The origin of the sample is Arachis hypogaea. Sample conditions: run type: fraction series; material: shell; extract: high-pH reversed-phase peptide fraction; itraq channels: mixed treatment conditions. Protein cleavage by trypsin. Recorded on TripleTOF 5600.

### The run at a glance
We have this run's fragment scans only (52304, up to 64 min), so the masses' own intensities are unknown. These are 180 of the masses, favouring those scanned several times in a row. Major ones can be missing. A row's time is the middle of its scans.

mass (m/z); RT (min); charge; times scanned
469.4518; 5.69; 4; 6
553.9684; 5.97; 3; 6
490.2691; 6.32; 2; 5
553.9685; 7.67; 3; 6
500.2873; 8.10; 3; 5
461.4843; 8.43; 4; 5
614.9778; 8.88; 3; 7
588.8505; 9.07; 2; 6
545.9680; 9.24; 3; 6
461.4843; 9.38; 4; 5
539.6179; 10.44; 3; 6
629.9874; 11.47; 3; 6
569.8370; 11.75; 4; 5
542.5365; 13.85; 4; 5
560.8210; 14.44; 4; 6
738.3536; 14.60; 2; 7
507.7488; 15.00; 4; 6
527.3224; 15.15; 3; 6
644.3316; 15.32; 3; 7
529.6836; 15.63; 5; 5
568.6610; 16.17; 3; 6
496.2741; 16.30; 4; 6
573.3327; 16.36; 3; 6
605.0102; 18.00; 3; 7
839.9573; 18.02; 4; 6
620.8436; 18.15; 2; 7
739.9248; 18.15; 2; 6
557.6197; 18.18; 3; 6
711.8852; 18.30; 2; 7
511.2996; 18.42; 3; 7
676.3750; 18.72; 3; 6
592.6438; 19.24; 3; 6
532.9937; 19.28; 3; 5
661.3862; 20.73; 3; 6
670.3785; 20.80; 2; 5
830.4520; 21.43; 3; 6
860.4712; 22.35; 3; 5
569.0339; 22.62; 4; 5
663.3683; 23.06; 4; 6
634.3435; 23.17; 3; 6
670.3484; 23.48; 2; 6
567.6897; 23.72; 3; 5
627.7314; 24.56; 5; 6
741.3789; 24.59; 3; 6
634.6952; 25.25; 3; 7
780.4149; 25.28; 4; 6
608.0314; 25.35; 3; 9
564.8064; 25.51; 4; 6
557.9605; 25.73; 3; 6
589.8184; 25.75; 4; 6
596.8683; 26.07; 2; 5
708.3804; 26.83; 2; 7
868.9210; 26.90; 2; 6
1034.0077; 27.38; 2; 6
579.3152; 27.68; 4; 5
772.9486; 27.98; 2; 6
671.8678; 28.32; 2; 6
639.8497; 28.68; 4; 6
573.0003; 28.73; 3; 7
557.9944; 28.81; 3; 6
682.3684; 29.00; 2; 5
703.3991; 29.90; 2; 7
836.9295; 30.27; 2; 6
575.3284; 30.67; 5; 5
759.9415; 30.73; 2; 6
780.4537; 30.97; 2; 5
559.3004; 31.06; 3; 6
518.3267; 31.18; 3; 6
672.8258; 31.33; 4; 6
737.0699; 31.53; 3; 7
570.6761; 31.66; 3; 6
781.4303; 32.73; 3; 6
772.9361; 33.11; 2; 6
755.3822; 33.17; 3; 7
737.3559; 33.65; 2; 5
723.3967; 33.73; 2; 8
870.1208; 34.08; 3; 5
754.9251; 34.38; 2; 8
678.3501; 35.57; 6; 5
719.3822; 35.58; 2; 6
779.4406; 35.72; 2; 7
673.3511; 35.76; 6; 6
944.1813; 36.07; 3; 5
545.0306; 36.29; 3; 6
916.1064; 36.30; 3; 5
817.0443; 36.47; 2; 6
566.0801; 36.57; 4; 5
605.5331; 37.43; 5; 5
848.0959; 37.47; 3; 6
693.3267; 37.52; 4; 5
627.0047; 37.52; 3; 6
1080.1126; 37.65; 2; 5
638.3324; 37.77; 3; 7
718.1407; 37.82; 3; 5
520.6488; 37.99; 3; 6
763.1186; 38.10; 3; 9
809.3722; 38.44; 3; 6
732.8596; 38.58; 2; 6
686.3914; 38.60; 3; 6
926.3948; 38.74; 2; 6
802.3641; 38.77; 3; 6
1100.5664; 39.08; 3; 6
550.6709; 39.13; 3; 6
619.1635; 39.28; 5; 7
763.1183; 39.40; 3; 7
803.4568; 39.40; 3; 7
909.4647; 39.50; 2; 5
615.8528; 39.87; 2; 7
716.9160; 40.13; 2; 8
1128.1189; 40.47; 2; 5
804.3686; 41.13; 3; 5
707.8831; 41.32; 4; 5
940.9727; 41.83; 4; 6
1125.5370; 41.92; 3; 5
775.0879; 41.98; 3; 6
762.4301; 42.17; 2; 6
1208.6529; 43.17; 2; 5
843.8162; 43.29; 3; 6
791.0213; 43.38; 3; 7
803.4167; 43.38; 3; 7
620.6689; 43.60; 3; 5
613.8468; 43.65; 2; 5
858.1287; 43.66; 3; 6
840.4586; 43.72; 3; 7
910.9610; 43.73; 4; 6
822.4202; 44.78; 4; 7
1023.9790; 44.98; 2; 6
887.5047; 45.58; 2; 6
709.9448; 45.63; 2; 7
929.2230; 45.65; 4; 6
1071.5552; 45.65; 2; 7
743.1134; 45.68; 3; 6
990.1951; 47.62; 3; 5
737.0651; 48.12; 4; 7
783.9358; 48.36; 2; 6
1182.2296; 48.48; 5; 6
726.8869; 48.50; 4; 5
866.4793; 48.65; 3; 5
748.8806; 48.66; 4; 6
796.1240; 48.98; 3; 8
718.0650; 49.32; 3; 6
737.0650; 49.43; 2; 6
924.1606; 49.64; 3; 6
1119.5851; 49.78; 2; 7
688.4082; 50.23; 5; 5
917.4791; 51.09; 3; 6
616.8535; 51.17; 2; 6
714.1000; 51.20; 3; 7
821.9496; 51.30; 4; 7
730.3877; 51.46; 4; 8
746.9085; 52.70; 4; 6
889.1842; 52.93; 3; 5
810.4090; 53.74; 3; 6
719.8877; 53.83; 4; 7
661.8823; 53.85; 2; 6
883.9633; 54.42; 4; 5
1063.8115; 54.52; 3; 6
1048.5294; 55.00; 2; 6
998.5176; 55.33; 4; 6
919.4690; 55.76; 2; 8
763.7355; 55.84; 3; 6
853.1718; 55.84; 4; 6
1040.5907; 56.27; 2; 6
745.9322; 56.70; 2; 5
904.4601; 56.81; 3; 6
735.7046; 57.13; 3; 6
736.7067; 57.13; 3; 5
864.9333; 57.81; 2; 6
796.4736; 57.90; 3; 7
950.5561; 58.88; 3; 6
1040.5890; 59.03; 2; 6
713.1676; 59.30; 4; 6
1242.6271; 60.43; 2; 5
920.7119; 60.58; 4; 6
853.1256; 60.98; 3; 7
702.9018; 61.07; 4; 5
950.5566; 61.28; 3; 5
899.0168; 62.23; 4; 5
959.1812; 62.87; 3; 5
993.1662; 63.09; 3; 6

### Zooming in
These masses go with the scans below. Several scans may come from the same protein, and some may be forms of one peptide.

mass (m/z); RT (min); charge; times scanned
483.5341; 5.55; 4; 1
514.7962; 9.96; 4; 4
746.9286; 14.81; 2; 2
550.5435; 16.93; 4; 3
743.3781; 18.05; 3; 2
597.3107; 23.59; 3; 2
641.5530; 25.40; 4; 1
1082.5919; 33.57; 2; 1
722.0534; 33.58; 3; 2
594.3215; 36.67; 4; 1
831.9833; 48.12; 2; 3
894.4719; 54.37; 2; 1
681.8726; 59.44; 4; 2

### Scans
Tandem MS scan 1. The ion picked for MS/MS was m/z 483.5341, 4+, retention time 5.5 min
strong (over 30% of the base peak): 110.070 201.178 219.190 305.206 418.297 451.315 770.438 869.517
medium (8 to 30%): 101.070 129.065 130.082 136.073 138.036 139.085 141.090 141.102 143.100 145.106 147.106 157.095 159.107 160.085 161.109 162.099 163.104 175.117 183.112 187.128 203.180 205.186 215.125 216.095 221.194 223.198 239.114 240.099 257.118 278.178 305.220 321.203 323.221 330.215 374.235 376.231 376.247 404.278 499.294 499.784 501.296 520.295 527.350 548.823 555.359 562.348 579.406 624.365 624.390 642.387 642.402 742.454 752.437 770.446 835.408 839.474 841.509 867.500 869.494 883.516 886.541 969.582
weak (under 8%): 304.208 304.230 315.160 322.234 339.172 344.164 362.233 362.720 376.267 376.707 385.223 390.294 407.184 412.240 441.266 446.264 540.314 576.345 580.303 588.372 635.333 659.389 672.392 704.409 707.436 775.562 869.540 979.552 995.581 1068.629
Fragment ions: 451.315 [y1 +K(itraq8)]; 707.436 [y3 +QQ]; 418.297 [b1 +(itraq8)-L]; 555.359 [b2 +H]; 278.178 [b2++]; 642.387 [b3 +S]; 770.446 [b4 +Q]; 869.517 [b5 +V]; 499.294 [b6++ +Q]; 548.823 [b7++ +V]; 562.348 [y2-NH3]; 624.365 [b3-H2O]; 752.437 [b4-H2O]; 979.552 [b6-H2O]; 540.314 [b7-NH3++]; 742.454 [a4]; 101.070 [imm Q]; 110.070 [imm H]
Call: (itraq8)-LHSQVQVQQQK(itraq8)
How sure: 0.99
Also possible: -
From: CRC domain-containing protein (Ahy_A05g023188, A0A445D357)

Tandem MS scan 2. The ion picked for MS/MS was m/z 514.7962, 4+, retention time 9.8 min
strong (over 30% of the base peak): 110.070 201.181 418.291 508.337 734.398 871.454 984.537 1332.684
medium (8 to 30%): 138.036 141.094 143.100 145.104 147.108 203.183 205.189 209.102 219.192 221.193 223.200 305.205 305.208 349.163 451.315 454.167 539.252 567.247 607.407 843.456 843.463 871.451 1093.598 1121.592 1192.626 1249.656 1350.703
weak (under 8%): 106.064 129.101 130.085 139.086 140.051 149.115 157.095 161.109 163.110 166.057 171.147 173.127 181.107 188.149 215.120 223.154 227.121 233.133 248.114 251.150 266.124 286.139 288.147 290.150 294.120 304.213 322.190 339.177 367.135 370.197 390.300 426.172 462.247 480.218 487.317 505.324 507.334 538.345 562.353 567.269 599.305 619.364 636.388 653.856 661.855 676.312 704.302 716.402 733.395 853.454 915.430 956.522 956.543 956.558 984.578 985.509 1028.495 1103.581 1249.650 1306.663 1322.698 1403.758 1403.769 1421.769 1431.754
Fragment ions: 451.315 [y1 +K(itraq8)]; 508.337 [y2 +G]; 607.407 [y3 +V]; 304.213 [y3++]; 418.291 [b1 +(itraq8)-L]; 505.324 [b2 +S]; 562.353 [b3 +G]; 619.364 [b4 +G]; 734.398 [b5 +D]; 871.454 [b6 +H]; 984.537 [b7 +I]; 1121.592 [b8 +H]; 1192.626 [b9 +A]; 1249.656 [b10 +G]; 1350.703 [b11 +T]; 487.317 [b2-H2O]; 853.454 [b6-H2O]; 1103.581 [b8-H2O]; 1332.684 [b11-H2O]; 1431.754 [b12-H2O]; 390.300 [a1]; 843.456 [a6]; 956.543 [a7]; 1093.598 [a8]; 1322.698 [a11]; 129.101 [internal VG-CO]; 157.095 [internal VG]; 181.107 [internal HA-CO]; 209.102 [internal HA]; 223.154 [internal HI-CO]; 251.150 [internal HI]; 266.124 [internal HAG]; 367.135 [internal GGDH]; 110.070 [imm H]
Call: (itraq8)-LSGGDHIHAGTVVGK(itraq8)
How sure: 0.99
Also possible: -
From: Ribulose bisphosphate carboxylase large chain (Ahy_B02g059664, A0A445AH34)

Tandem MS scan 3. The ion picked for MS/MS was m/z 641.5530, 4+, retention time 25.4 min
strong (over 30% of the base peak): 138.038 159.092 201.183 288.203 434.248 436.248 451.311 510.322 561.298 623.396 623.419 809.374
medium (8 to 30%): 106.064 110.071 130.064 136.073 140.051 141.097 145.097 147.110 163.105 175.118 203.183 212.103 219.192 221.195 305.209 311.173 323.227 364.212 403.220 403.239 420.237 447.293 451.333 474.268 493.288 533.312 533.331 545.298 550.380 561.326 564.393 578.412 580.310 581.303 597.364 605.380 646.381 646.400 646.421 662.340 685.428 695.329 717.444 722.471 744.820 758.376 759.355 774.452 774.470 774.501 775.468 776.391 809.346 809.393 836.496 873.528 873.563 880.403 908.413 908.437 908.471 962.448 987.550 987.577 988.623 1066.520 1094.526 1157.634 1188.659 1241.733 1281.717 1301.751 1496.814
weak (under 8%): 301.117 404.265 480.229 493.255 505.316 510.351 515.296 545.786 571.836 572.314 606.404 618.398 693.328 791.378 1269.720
Fragment ions: none made
Call: none found

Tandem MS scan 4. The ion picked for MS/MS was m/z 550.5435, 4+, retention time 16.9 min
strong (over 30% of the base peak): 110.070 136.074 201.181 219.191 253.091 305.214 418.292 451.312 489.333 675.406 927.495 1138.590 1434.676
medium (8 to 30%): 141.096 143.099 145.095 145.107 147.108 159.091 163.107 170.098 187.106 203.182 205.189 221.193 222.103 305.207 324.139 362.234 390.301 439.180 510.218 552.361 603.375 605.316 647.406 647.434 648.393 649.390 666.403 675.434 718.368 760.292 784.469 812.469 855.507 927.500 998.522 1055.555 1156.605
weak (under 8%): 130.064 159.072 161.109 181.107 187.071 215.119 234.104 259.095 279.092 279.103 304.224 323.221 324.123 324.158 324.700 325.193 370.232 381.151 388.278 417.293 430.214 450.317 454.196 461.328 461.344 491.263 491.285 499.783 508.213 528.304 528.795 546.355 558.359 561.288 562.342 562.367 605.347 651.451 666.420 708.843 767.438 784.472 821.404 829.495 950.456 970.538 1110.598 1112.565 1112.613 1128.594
Fragment ions: 451.312 [y1 +K(itraq8)]; 552.361 [y2 +T]; 666.403 [y3 +N]; 418.292 [b1 +(itraq8)-L]; 489.333 [b2 +A]; 675.406 [b3 +W]; 812.469 [b4 +H]; 927.500 [b5 +D]; 998.522 [b6 +A]; 1055.555 [b7 +G]; 1156.605 [b8 +T]; 1434.676 [b10 +YD]; 648.393 [y3-H2O]; 649.390 [y3-NH3]; 324.700 [y3-H2O++]; 325.193 [y3-NH3++]; 1138.590 [b8-H2O]; 708.843 [b10-H2O++]; 390.301 [a1]; 461.344 [a2]; 647.406 [a3]; 784.469 [a4]; 970.538 [a6]; 1128.594 [a8]; 187.071 [internal DA]; 253.091 [internal HD]; 381.151 [internal HDAG]; 110.070 [imm H]; 136.074 [imm Y]; 159.091 [imm W]
Call: (itraq8)-LAWHDAGTYDVNTK(itraq8)
How sure: 0.99
Also possible: -
From: L-ascorbate peroxidase (Ahy_A03g016422, A0A445A8F3)

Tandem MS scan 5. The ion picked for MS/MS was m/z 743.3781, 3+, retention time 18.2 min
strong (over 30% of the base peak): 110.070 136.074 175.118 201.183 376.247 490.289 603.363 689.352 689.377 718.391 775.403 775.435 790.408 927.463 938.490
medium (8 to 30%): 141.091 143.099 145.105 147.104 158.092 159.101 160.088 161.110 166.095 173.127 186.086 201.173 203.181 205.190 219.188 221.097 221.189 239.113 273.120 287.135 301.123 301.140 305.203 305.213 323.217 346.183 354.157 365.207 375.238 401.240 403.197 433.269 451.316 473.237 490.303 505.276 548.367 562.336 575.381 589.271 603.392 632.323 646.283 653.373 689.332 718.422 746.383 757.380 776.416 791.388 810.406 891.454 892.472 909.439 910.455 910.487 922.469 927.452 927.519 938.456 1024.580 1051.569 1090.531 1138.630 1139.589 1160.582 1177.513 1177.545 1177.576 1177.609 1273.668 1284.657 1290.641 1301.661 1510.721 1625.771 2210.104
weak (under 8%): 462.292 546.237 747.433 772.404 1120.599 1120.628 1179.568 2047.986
Fragment ions: 175.118 [y1 +R]; 689.352 [y6]; 790.408 [y7 +T]; 927.463 [y8 +H]; 1090.531 [y9 +Y]; 1177.545 [y10 +S]; 1290.641 [y11 +L]; 1510.721 [y13 +GY]; 1625.771 [y14 +N(deam)]; 376.247 [b1 +(itraq8)-A]; 490.289 [b2 +N]; 718.391 [b4 +LN(deam)]; 775.435 [b5 +G]; 938.490 [b6 +Y]; 1051.569 [b7 +L]; 1301.661 [b9 +SY]; 158.092 [y1-NH3]; 287.135 [y2-NH3]; 772.404 [y7-H2O]; 909.439 [y8-H2O]; 910.455 [y8-NH3]; 1120.599 [b8-H2O]; 1284.657 [b9-NH3]; 462.292 [a2]; 575.381 [a3]; 910.487 [a6]; 1273.668 [a9]; 186.086 [internal GQ]; 239.113 [internal HT]; 273.120 [internal GQS]; 110.070 [imm H]; 136.074 [imm Y]; 305.213 [cleaved tag]
Call: (itraq8)-ANLN(deam)GYLSYHTGQSLER
How sure: 0.99
Also possible: -
From: ATP-dependent Clp protease proteolytic subunit (DS421_19g648760, A0A6B9V8I4)

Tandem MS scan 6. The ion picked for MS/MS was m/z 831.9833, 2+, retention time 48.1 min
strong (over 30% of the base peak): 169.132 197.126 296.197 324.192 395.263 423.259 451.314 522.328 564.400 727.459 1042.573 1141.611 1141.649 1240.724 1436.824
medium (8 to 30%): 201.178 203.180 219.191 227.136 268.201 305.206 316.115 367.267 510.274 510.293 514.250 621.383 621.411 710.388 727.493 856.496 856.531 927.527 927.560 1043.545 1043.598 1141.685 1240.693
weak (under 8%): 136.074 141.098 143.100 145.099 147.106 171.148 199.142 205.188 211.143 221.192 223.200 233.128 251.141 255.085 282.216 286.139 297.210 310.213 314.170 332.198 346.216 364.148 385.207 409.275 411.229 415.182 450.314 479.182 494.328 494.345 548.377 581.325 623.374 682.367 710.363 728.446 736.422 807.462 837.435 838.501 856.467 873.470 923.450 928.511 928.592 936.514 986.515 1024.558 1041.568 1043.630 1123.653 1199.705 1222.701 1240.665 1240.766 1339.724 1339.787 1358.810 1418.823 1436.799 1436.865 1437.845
Fragment ions: 451.314 [y1 +K(itraq8)]; 564.400 [y2 +L]; 727.459 [y3 +Y]; 856.496 [y4 +E]; 927.560 [y5 +A]; 1042.573 [y6 +D]; 1141.649 [y7 +V]; 1240.724 [y8 +V]; 1339.787 [y9 +V]; 1436.824 [y10 +P]; 227.136 [b2 +(ac)-AL]; 324.192 [b3 +P]; 423.259 [b4 +V]; 522.328 [b5 +V]; 736.422 [b7 +VD]; 807.462 [b8 +A]; 936.514 [b9 +E]; 838.501 [y4-H2O]; 1024.558 [y6-H2O]; 1222.701 [y8-H2O]; 1418.823 [y10-H2O]; 199.142 [a2]; 296.197 [a3]; 395.263 [a4]; 169.132 [internal PV-CO]; 197.126 [internal PV]; 211.143 [internal LP]; 286.139 [internal VDA]; 310.213 [internal LPV]; 314.170 [internal VVD]; 316.115 [internal DAE]; 364.148 [internal AEY]; 385.207 [internal VVDA]; 415.182 [internal VDAE]; 510.293 [internal PVVVD]; 581.325 [internal PVVVDA]; 136.074 [imm Y]
Call: (ac)-ALPVVVDAEYLK(itraq8)
How sure: 0.99
Also possible: -
From: L-ascorbate peroxidase (Ahy_A03g016422, A0A445A8F3)

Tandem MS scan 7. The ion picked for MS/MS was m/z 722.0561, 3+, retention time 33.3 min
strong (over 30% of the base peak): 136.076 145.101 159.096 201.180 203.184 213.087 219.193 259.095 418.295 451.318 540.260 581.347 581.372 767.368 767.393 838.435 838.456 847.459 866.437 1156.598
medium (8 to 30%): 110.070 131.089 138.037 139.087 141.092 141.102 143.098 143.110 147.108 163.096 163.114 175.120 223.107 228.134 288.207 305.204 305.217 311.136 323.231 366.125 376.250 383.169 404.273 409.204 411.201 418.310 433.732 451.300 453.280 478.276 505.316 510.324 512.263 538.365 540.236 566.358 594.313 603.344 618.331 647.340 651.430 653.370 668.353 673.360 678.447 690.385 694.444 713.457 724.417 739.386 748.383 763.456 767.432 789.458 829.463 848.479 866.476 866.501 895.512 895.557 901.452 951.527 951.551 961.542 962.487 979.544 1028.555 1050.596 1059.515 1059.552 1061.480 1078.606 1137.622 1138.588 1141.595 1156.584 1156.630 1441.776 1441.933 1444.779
Fragment ions: 175.120 [y1 +R]; 288.207 [y2 +L]; 647.340 [y5 +TEE]; 748.383 [y6 +T]; 847.459 [y7 +V]; 962.487 [y8 +D]; 1059.515 [y9 +P]; 1156.584 [y10 +P]; 418.295 [b1 +(itraq8)-I]; 694.444 [b3 +YI]; 895.512 [b5 +SN]; 1138.588 [y10-H2O]; 763.456 [b4-H2O]; 136.076 [imm Y]
Call: (itraq8)-IYISNLPPDVTTEELR
How sure: 0.90
Also possible: -
From: Transcription initiation factor TFIID subunit 15b (Ahy_B01g051716, A0A445AMM9)

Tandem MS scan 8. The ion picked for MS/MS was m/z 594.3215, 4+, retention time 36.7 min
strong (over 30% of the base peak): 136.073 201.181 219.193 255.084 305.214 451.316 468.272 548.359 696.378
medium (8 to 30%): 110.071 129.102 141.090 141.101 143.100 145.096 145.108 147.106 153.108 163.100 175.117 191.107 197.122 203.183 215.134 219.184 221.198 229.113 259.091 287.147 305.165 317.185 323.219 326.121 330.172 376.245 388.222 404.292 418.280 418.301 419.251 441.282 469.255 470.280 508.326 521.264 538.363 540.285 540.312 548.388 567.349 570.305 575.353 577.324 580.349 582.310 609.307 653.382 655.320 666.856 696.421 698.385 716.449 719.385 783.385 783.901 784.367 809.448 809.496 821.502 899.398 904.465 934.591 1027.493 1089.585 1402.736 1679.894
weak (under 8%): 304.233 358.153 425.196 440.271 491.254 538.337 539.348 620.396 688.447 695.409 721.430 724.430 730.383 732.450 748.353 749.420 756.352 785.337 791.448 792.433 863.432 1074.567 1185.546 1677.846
Fragment ions: 175.117 [y1 +R]; 469.255 [y3 +FF]; 540.285 [y4 +A]; 655.320 [y5 +D]; 784.367 [y6 +E]; 899.398 [y7 +D]; 1402.736 [y9 +AK(itraq8)]; 783.385 [y10++ +Y]; 904.465 [y12++ +EL]; 468.272 [b1 +(itraq8)-Y]; 567.349 [b2 +V]; 696.378 [b3 +E]; 305.165 [y2-NH3]; 791.448 [b4-H2O]; 539.348 [a2]; 136.073 [imm Y]; 305.214 [cleaved tag]
Call: (itraq8)-YVELYAK(itraq8)DEDAFFR
How sure: 0.99
Also possible: -
From: L-ascorbate peroxidase (Ahy_A03g016422, A0A445A8F3)

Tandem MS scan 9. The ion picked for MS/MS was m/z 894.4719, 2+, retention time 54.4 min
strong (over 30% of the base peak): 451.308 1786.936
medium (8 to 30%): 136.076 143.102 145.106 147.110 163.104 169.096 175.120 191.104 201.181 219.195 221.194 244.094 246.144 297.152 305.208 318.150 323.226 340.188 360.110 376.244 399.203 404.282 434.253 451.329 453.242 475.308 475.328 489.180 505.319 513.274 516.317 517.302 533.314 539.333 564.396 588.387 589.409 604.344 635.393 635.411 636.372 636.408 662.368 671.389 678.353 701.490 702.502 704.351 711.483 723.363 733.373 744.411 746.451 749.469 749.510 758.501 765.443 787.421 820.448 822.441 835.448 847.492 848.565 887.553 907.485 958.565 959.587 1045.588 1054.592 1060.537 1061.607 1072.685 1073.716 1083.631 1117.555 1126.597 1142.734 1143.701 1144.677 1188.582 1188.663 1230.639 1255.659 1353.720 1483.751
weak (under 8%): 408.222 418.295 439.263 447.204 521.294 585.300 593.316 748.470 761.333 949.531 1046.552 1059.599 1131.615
Fragment ions: 175.120 [y1 +R]; 516.317 [y4 +IID]; 744.411 [y6 +LD]; 907.485 [y7 +Y]; 1353.720 [y11]; 434.253 [b1 +(itraq8)-E]; 533.314 [b2 +V]; 662.368 [b3 +E]; 505.319 [a2]; 136.076 [imm Y]
Call: (itraq8)-EVEAFYLDIIDR selected as M+1
How sure: 0.70
Also possible: -
From: Choline kinase N-terminal domain-containing protein (Ahy_B10g106229, A0A444XA59), if the peptide is right

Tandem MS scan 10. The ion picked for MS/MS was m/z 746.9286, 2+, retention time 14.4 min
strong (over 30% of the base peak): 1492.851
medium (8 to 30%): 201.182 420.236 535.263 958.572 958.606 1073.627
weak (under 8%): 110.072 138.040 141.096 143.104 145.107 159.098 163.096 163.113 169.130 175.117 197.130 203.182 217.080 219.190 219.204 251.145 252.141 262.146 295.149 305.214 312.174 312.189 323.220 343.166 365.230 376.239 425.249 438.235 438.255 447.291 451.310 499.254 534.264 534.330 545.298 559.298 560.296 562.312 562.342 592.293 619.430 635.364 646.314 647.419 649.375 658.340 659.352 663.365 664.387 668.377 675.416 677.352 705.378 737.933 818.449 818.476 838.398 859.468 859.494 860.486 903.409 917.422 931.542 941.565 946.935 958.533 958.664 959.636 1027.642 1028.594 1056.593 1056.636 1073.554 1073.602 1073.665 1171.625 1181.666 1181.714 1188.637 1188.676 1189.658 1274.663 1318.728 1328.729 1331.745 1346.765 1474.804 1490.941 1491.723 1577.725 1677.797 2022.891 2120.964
Fragment ions: 175.117 [y1 +R]; 312.174 [y2 +H]; 562.312 [y4 +HI]; 675.416 [y5 +L]; 958.606 [y8 +GLL]; 1073.627 [y9 +N(deam)]; 420.236 [b1 +(itraq8)-D]; 535.263 [b2 +N(deam)]; 592.293 [b3 +G]; 705.378 [b4 +L]; 818.449 [b5 +L]; 931.542 [b6 +L]; 1181.666 [b8 +HI]; 1318.728 [b9 +H]; 295.149 [y2-NH3]; 545.298 [y4-NH3]; 941.565 [y8-NH3]; 1056.593 [y9-NH3]; 737.933 [parent-H2O++]; 1492.851 [parent]; 110.072 [imm H]
Call: (itraq8)-DN(deam)GLLLHIHR
How sure: 0.99
Also possible: -
From: Ribulose bisphosphate carboxylase large chain (Ahy_B02g059664, A0A445AH34)

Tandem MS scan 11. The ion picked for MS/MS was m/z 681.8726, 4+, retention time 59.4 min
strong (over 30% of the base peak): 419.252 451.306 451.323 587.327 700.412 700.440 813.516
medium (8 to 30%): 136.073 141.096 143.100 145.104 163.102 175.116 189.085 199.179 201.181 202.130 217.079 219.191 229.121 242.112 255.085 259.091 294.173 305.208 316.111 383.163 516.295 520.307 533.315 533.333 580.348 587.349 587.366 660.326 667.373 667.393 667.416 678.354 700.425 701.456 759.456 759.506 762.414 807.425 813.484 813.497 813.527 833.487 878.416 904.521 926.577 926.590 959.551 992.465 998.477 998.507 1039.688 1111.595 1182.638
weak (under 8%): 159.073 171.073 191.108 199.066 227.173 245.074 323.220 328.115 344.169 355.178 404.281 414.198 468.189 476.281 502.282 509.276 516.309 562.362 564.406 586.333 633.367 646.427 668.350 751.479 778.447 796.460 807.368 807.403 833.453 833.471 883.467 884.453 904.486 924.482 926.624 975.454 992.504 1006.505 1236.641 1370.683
Fragment ions: 451.323 [y1 +K(itraq8)]; 667.393 [y3 +SE]; 883.467 [y5 +SE]; 998.507 [y6 +D]; 1111.595 [y7 +L]; 1182.638 [y8 +A]; 1370.683 [y10 +TS]; 419.252 [b1 +(itraq8)-N]; 516.309 [b2 +P]; 587.349 [b3 +A]; 700.425 [b4 +I]; 813.516 [b5 +L]; 926.590 [b6 +L]; 1039.688 [b7 +L]
Call: (itraq8)-NPAILLLDEATSALDSESEK(itraq8)
How sure: 0.99
Also possible: -
From: ABC transporter B family member (Ahy_A06g028624, A0A445CRE3)

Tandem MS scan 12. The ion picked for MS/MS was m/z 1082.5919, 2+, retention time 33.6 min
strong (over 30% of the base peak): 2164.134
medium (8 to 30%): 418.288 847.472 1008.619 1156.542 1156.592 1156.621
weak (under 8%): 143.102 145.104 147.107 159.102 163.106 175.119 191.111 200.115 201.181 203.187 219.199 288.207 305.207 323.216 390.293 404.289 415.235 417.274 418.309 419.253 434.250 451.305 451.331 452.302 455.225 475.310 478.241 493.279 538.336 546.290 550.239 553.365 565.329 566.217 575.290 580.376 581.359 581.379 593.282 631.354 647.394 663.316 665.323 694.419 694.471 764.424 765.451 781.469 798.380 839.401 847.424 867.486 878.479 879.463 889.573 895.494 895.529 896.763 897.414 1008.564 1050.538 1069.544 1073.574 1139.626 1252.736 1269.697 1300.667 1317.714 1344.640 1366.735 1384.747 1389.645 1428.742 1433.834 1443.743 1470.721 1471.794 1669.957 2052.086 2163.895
The same neutral mass as scan 7, at another charge and at about the same time. Shared peaks include that scan's b5, y1, y2 and y10.
Fragment ions: 175.119 [y1 +R]; 288.207 [y2 +L]; 546.290 [y4 +EE]; 1156.592 [y10]; 1470.721 [y13 +SNL]; 581.359 [b2 +(itraq8)-IY]; 781.469 [b4 +IS]; 895.529 [b5 +N]; 1008.619 [b6 +L]; 1317.714 [b9 +PPD]; 878.479 [b5-NH3]; 553.365 [a2]; 1073.574 [parent-H2O++]
Call: (itraq8)-IYISNLPPDVTTEELR
How sure: 0.99
Also possible: -
From: Transcription initiation factor TFIID subunit 15b (Ahy_B01g051716, A0A445AMM9)

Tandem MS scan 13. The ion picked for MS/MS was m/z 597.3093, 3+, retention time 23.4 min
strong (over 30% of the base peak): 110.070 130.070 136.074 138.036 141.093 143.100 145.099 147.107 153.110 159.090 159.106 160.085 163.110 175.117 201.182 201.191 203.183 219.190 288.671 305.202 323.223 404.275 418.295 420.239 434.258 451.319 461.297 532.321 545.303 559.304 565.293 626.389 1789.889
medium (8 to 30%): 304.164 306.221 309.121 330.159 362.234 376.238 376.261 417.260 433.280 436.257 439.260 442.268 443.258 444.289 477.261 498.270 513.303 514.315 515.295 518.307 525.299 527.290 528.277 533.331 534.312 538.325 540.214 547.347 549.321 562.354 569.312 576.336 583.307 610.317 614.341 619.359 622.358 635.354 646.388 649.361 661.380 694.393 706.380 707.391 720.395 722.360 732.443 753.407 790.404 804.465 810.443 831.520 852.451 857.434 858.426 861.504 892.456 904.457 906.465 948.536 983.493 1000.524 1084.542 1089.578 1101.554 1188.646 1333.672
Fragment ions: 175.117 [y1 +R]; 532.321 [y4 +PFL]; 661.380 [y5 +E]; 790.404 [y6 +E]; 904.457 [y7 +N]; 576.336 [b2 +(itraq8)-RD]; 288.671 [b2++]; 1000.524 [b5 +YFN]; 565.293 [b6++ +E]; 417.260 [y3-H2O]; 515.295 [y4-NH3]; 559.304 [b2-NH3]; 722.360 [b3-NH3]; 983.493 [b5-NH3]; 136.074 [imm Y]
Call: (itraq8)-RDYFNEEPFLR
How sure: 0.98
Also possible: -
From: L-arabinokinase (Ahy_B06g085414, A0A444YUF6)

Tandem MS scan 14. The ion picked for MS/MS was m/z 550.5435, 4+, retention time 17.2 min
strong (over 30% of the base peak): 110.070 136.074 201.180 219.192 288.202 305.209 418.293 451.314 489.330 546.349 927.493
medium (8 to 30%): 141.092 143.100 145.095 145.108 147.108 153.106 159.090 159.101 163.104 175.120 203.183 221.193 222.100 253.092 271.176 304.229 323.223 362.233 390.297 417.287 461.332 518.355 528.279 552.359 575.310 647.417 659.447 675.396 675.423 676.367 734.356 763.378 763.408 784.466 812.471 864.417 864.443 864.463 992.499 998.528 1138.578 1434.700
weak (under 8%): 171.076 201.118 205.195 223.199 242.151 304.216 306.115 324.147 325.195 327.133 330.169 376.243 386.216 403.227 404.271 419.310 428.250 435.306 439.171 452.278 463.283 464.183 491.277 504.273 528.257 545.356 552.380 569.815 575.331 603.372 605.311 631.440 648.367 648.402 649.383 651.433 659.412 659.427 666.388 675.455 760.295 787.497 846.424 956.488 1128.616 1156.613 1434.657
The same precursor as scan 4 and at about the same time. Shared peaks include that scan's b2, b4, b5, b6, b8, b10, y1 and y2.
Fragment ions: 451.314 [y1 +K(itraq8)]; 552.359 [y2 +T]; 418.293 [b1 +(itraq8)-L]; 489.330 [b2 +A]; 675.423 [b3 +W]; 812.471 [b4 +H]; 927.493 [b5 +D]; 998.528 [b6 +A]; 528.279 [b7++ +G]; 1156.613 [b8 +T]; 1434.700 [b10 +YD]; 648.402 [y3-H2O]; 649.383 [y3-NH3]; 325.195 [y3-NH3++]; 1138.578 [b8-H2O]; 390.297 [a1]; 461.332 [a2]; 647.417 [a3]; 439.171 [internal WHD]; 110.070 [imm H]; 136.074 [imm Y]; 159.090 [imm W]; 305.209 [cleaved tag]
Call: (itraq8)-LAWHDAGTYDVNTK(itraq8)
How sure: 0.99
Also possible: -
From: L-ascorbate peroxidase (Ahy_A03g016422, A0A445A8F3)

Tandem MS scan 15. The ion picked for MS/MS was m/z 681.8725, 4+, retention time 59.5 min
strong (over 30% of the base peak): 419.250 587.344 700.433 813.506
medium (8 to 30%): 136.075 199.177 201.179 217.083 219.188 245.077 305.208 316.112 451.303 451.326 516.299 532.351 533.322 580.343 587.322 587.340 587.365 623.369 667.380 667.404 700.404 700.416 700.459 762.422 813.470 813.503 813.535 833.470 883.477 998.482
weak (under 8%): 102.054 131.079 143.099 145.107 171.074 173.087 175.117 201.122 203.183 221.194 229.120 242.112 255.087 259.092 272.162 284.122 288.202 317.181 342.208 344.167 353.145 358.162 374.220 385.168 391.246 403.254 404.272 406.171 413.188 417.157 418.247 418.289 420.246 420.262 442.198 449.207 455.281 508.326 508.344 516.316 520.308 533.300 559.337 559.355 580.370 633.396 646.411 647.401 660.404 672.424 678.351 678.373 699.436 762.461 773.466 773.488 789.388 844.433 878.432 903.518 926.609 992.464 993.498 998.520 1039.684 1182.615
Same precursor as scan 11 and at about the same time. Recurring here: that scan's b4, b5, b6, b7, y1, y3, y5 and y8.
Fragment ions: 451.326 [y1 +K(itraq8)]; 580.370 [y2 +E]; 667.404 [y3 +S]; 883.477 [y5 +SE]; 998.482 [y6 +D]; 1182.615 [y8 +AL]; 419.250 [b1 +(itraq8)-N]; 516.316 [b2 +P]; 587.344 [b3 +A]; 700.433 [b4 +I]; 813.506 [b5 +L]; 926.609 [b6 +L]; 1039.684 [b7 +L]; 559.355 [a3]; 272.162 [internal SAL]; 358.162 [internal LDE]; 102.054 [imm E]
Call: (itraq8)-NPAILLLDEATSALDSESEK(itraq8)
How sure: 0.99
Also possible: -
From: ABC transporter B family member (Ahy_A06g028624, A0A445CRE3)

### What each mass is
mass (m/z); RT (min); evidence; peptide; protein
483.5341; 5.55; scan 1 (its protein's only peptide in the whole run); (itraq8)-LHSQVQVQQQK(itraq8); CRC domain-containing protein (A0A445D357) (rests on one peptide)
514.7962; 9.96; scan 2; (itraq8)-LSGGDHIHAGTVVGK(itraq8); Ribulose bisphosphate carboxylase large chain (A0A445AH34)
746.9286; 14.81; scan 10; (itraq8)-DN(deam)GLLLHIHR; Ribulose bisphosphate carboxylase large chain (A0A445AH34)
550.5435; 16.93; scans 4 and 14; (itraq8)-LAWHDAGTYDVNTK(itraq8); L-ascorbate peroxidase (A0A445A8F3)
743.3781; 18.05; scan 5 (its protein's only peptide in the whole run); (itraq8)-ANLN(deam)GYLSYHTGQSLER; ATP-dependent Clp protease proteolytic subunit (A0A6B9V8I4) (rests on one peptide)
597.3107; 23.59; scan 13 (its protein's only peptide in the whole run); (itraq8)-RDYFNEEPFLR; L-arabinokinase (A0A444YUF6) (rests on one peptide)
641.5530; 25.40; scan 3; not assigned; -
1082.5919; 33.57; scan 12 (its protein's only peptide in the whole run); (itraq8)-IYISNLPPDVTTEELR; Transcription initiation factor TFIID subunit 15b (A0A445AMM9) (rests on one peptide)
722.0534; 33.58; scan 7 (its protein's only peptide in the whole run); (itraq8)-IYISNLPPDVTTEELR; Transcription initiation factor TFIID subunit 15b (A0A445AMM9) (rests on one peptide)
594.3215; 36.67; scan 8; (itraq8)-YVELYAK(itraq8)DEDAFFR; L-ascorbate peroxidase (A0A445A8F3)
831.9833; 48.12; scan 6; (ac)-ALPVVVDAEYLK(itraq8); L-ascorbate peroxidase (A0A445A8F3)
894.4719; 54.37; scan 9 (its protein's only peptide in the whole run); (itraq8)-EVEAFYLDIIDR selected as M+1 (uncertain); Choline kinase N-terminal domain-containing protein (A0A444XA59), if the peptide is right (rests on one peptide)
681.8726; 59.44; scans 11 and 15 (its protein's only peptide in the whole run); (itraq8)-NPAILLLDEATSALDSESEK(itraq8); ABC transporter B family member (A0A445CRE3) (rests on one peptide)

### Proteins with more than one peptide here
- Scans 2 and 10: 2 peptides of Ribulose bisphosphate carboxylase large chain (Ahy_B02g059664, A0A445AH34). These scans cover residues 293-302 and 327-341 of its 482 residues.
- Scans 4, 6, 8 and 14: 3 peptides of L-ascorbate peroxidase (Ahy_A03g016422, A0A445A8F3). These scans cover residues 2-13, 38-51 and 218-231 of its 287 residues.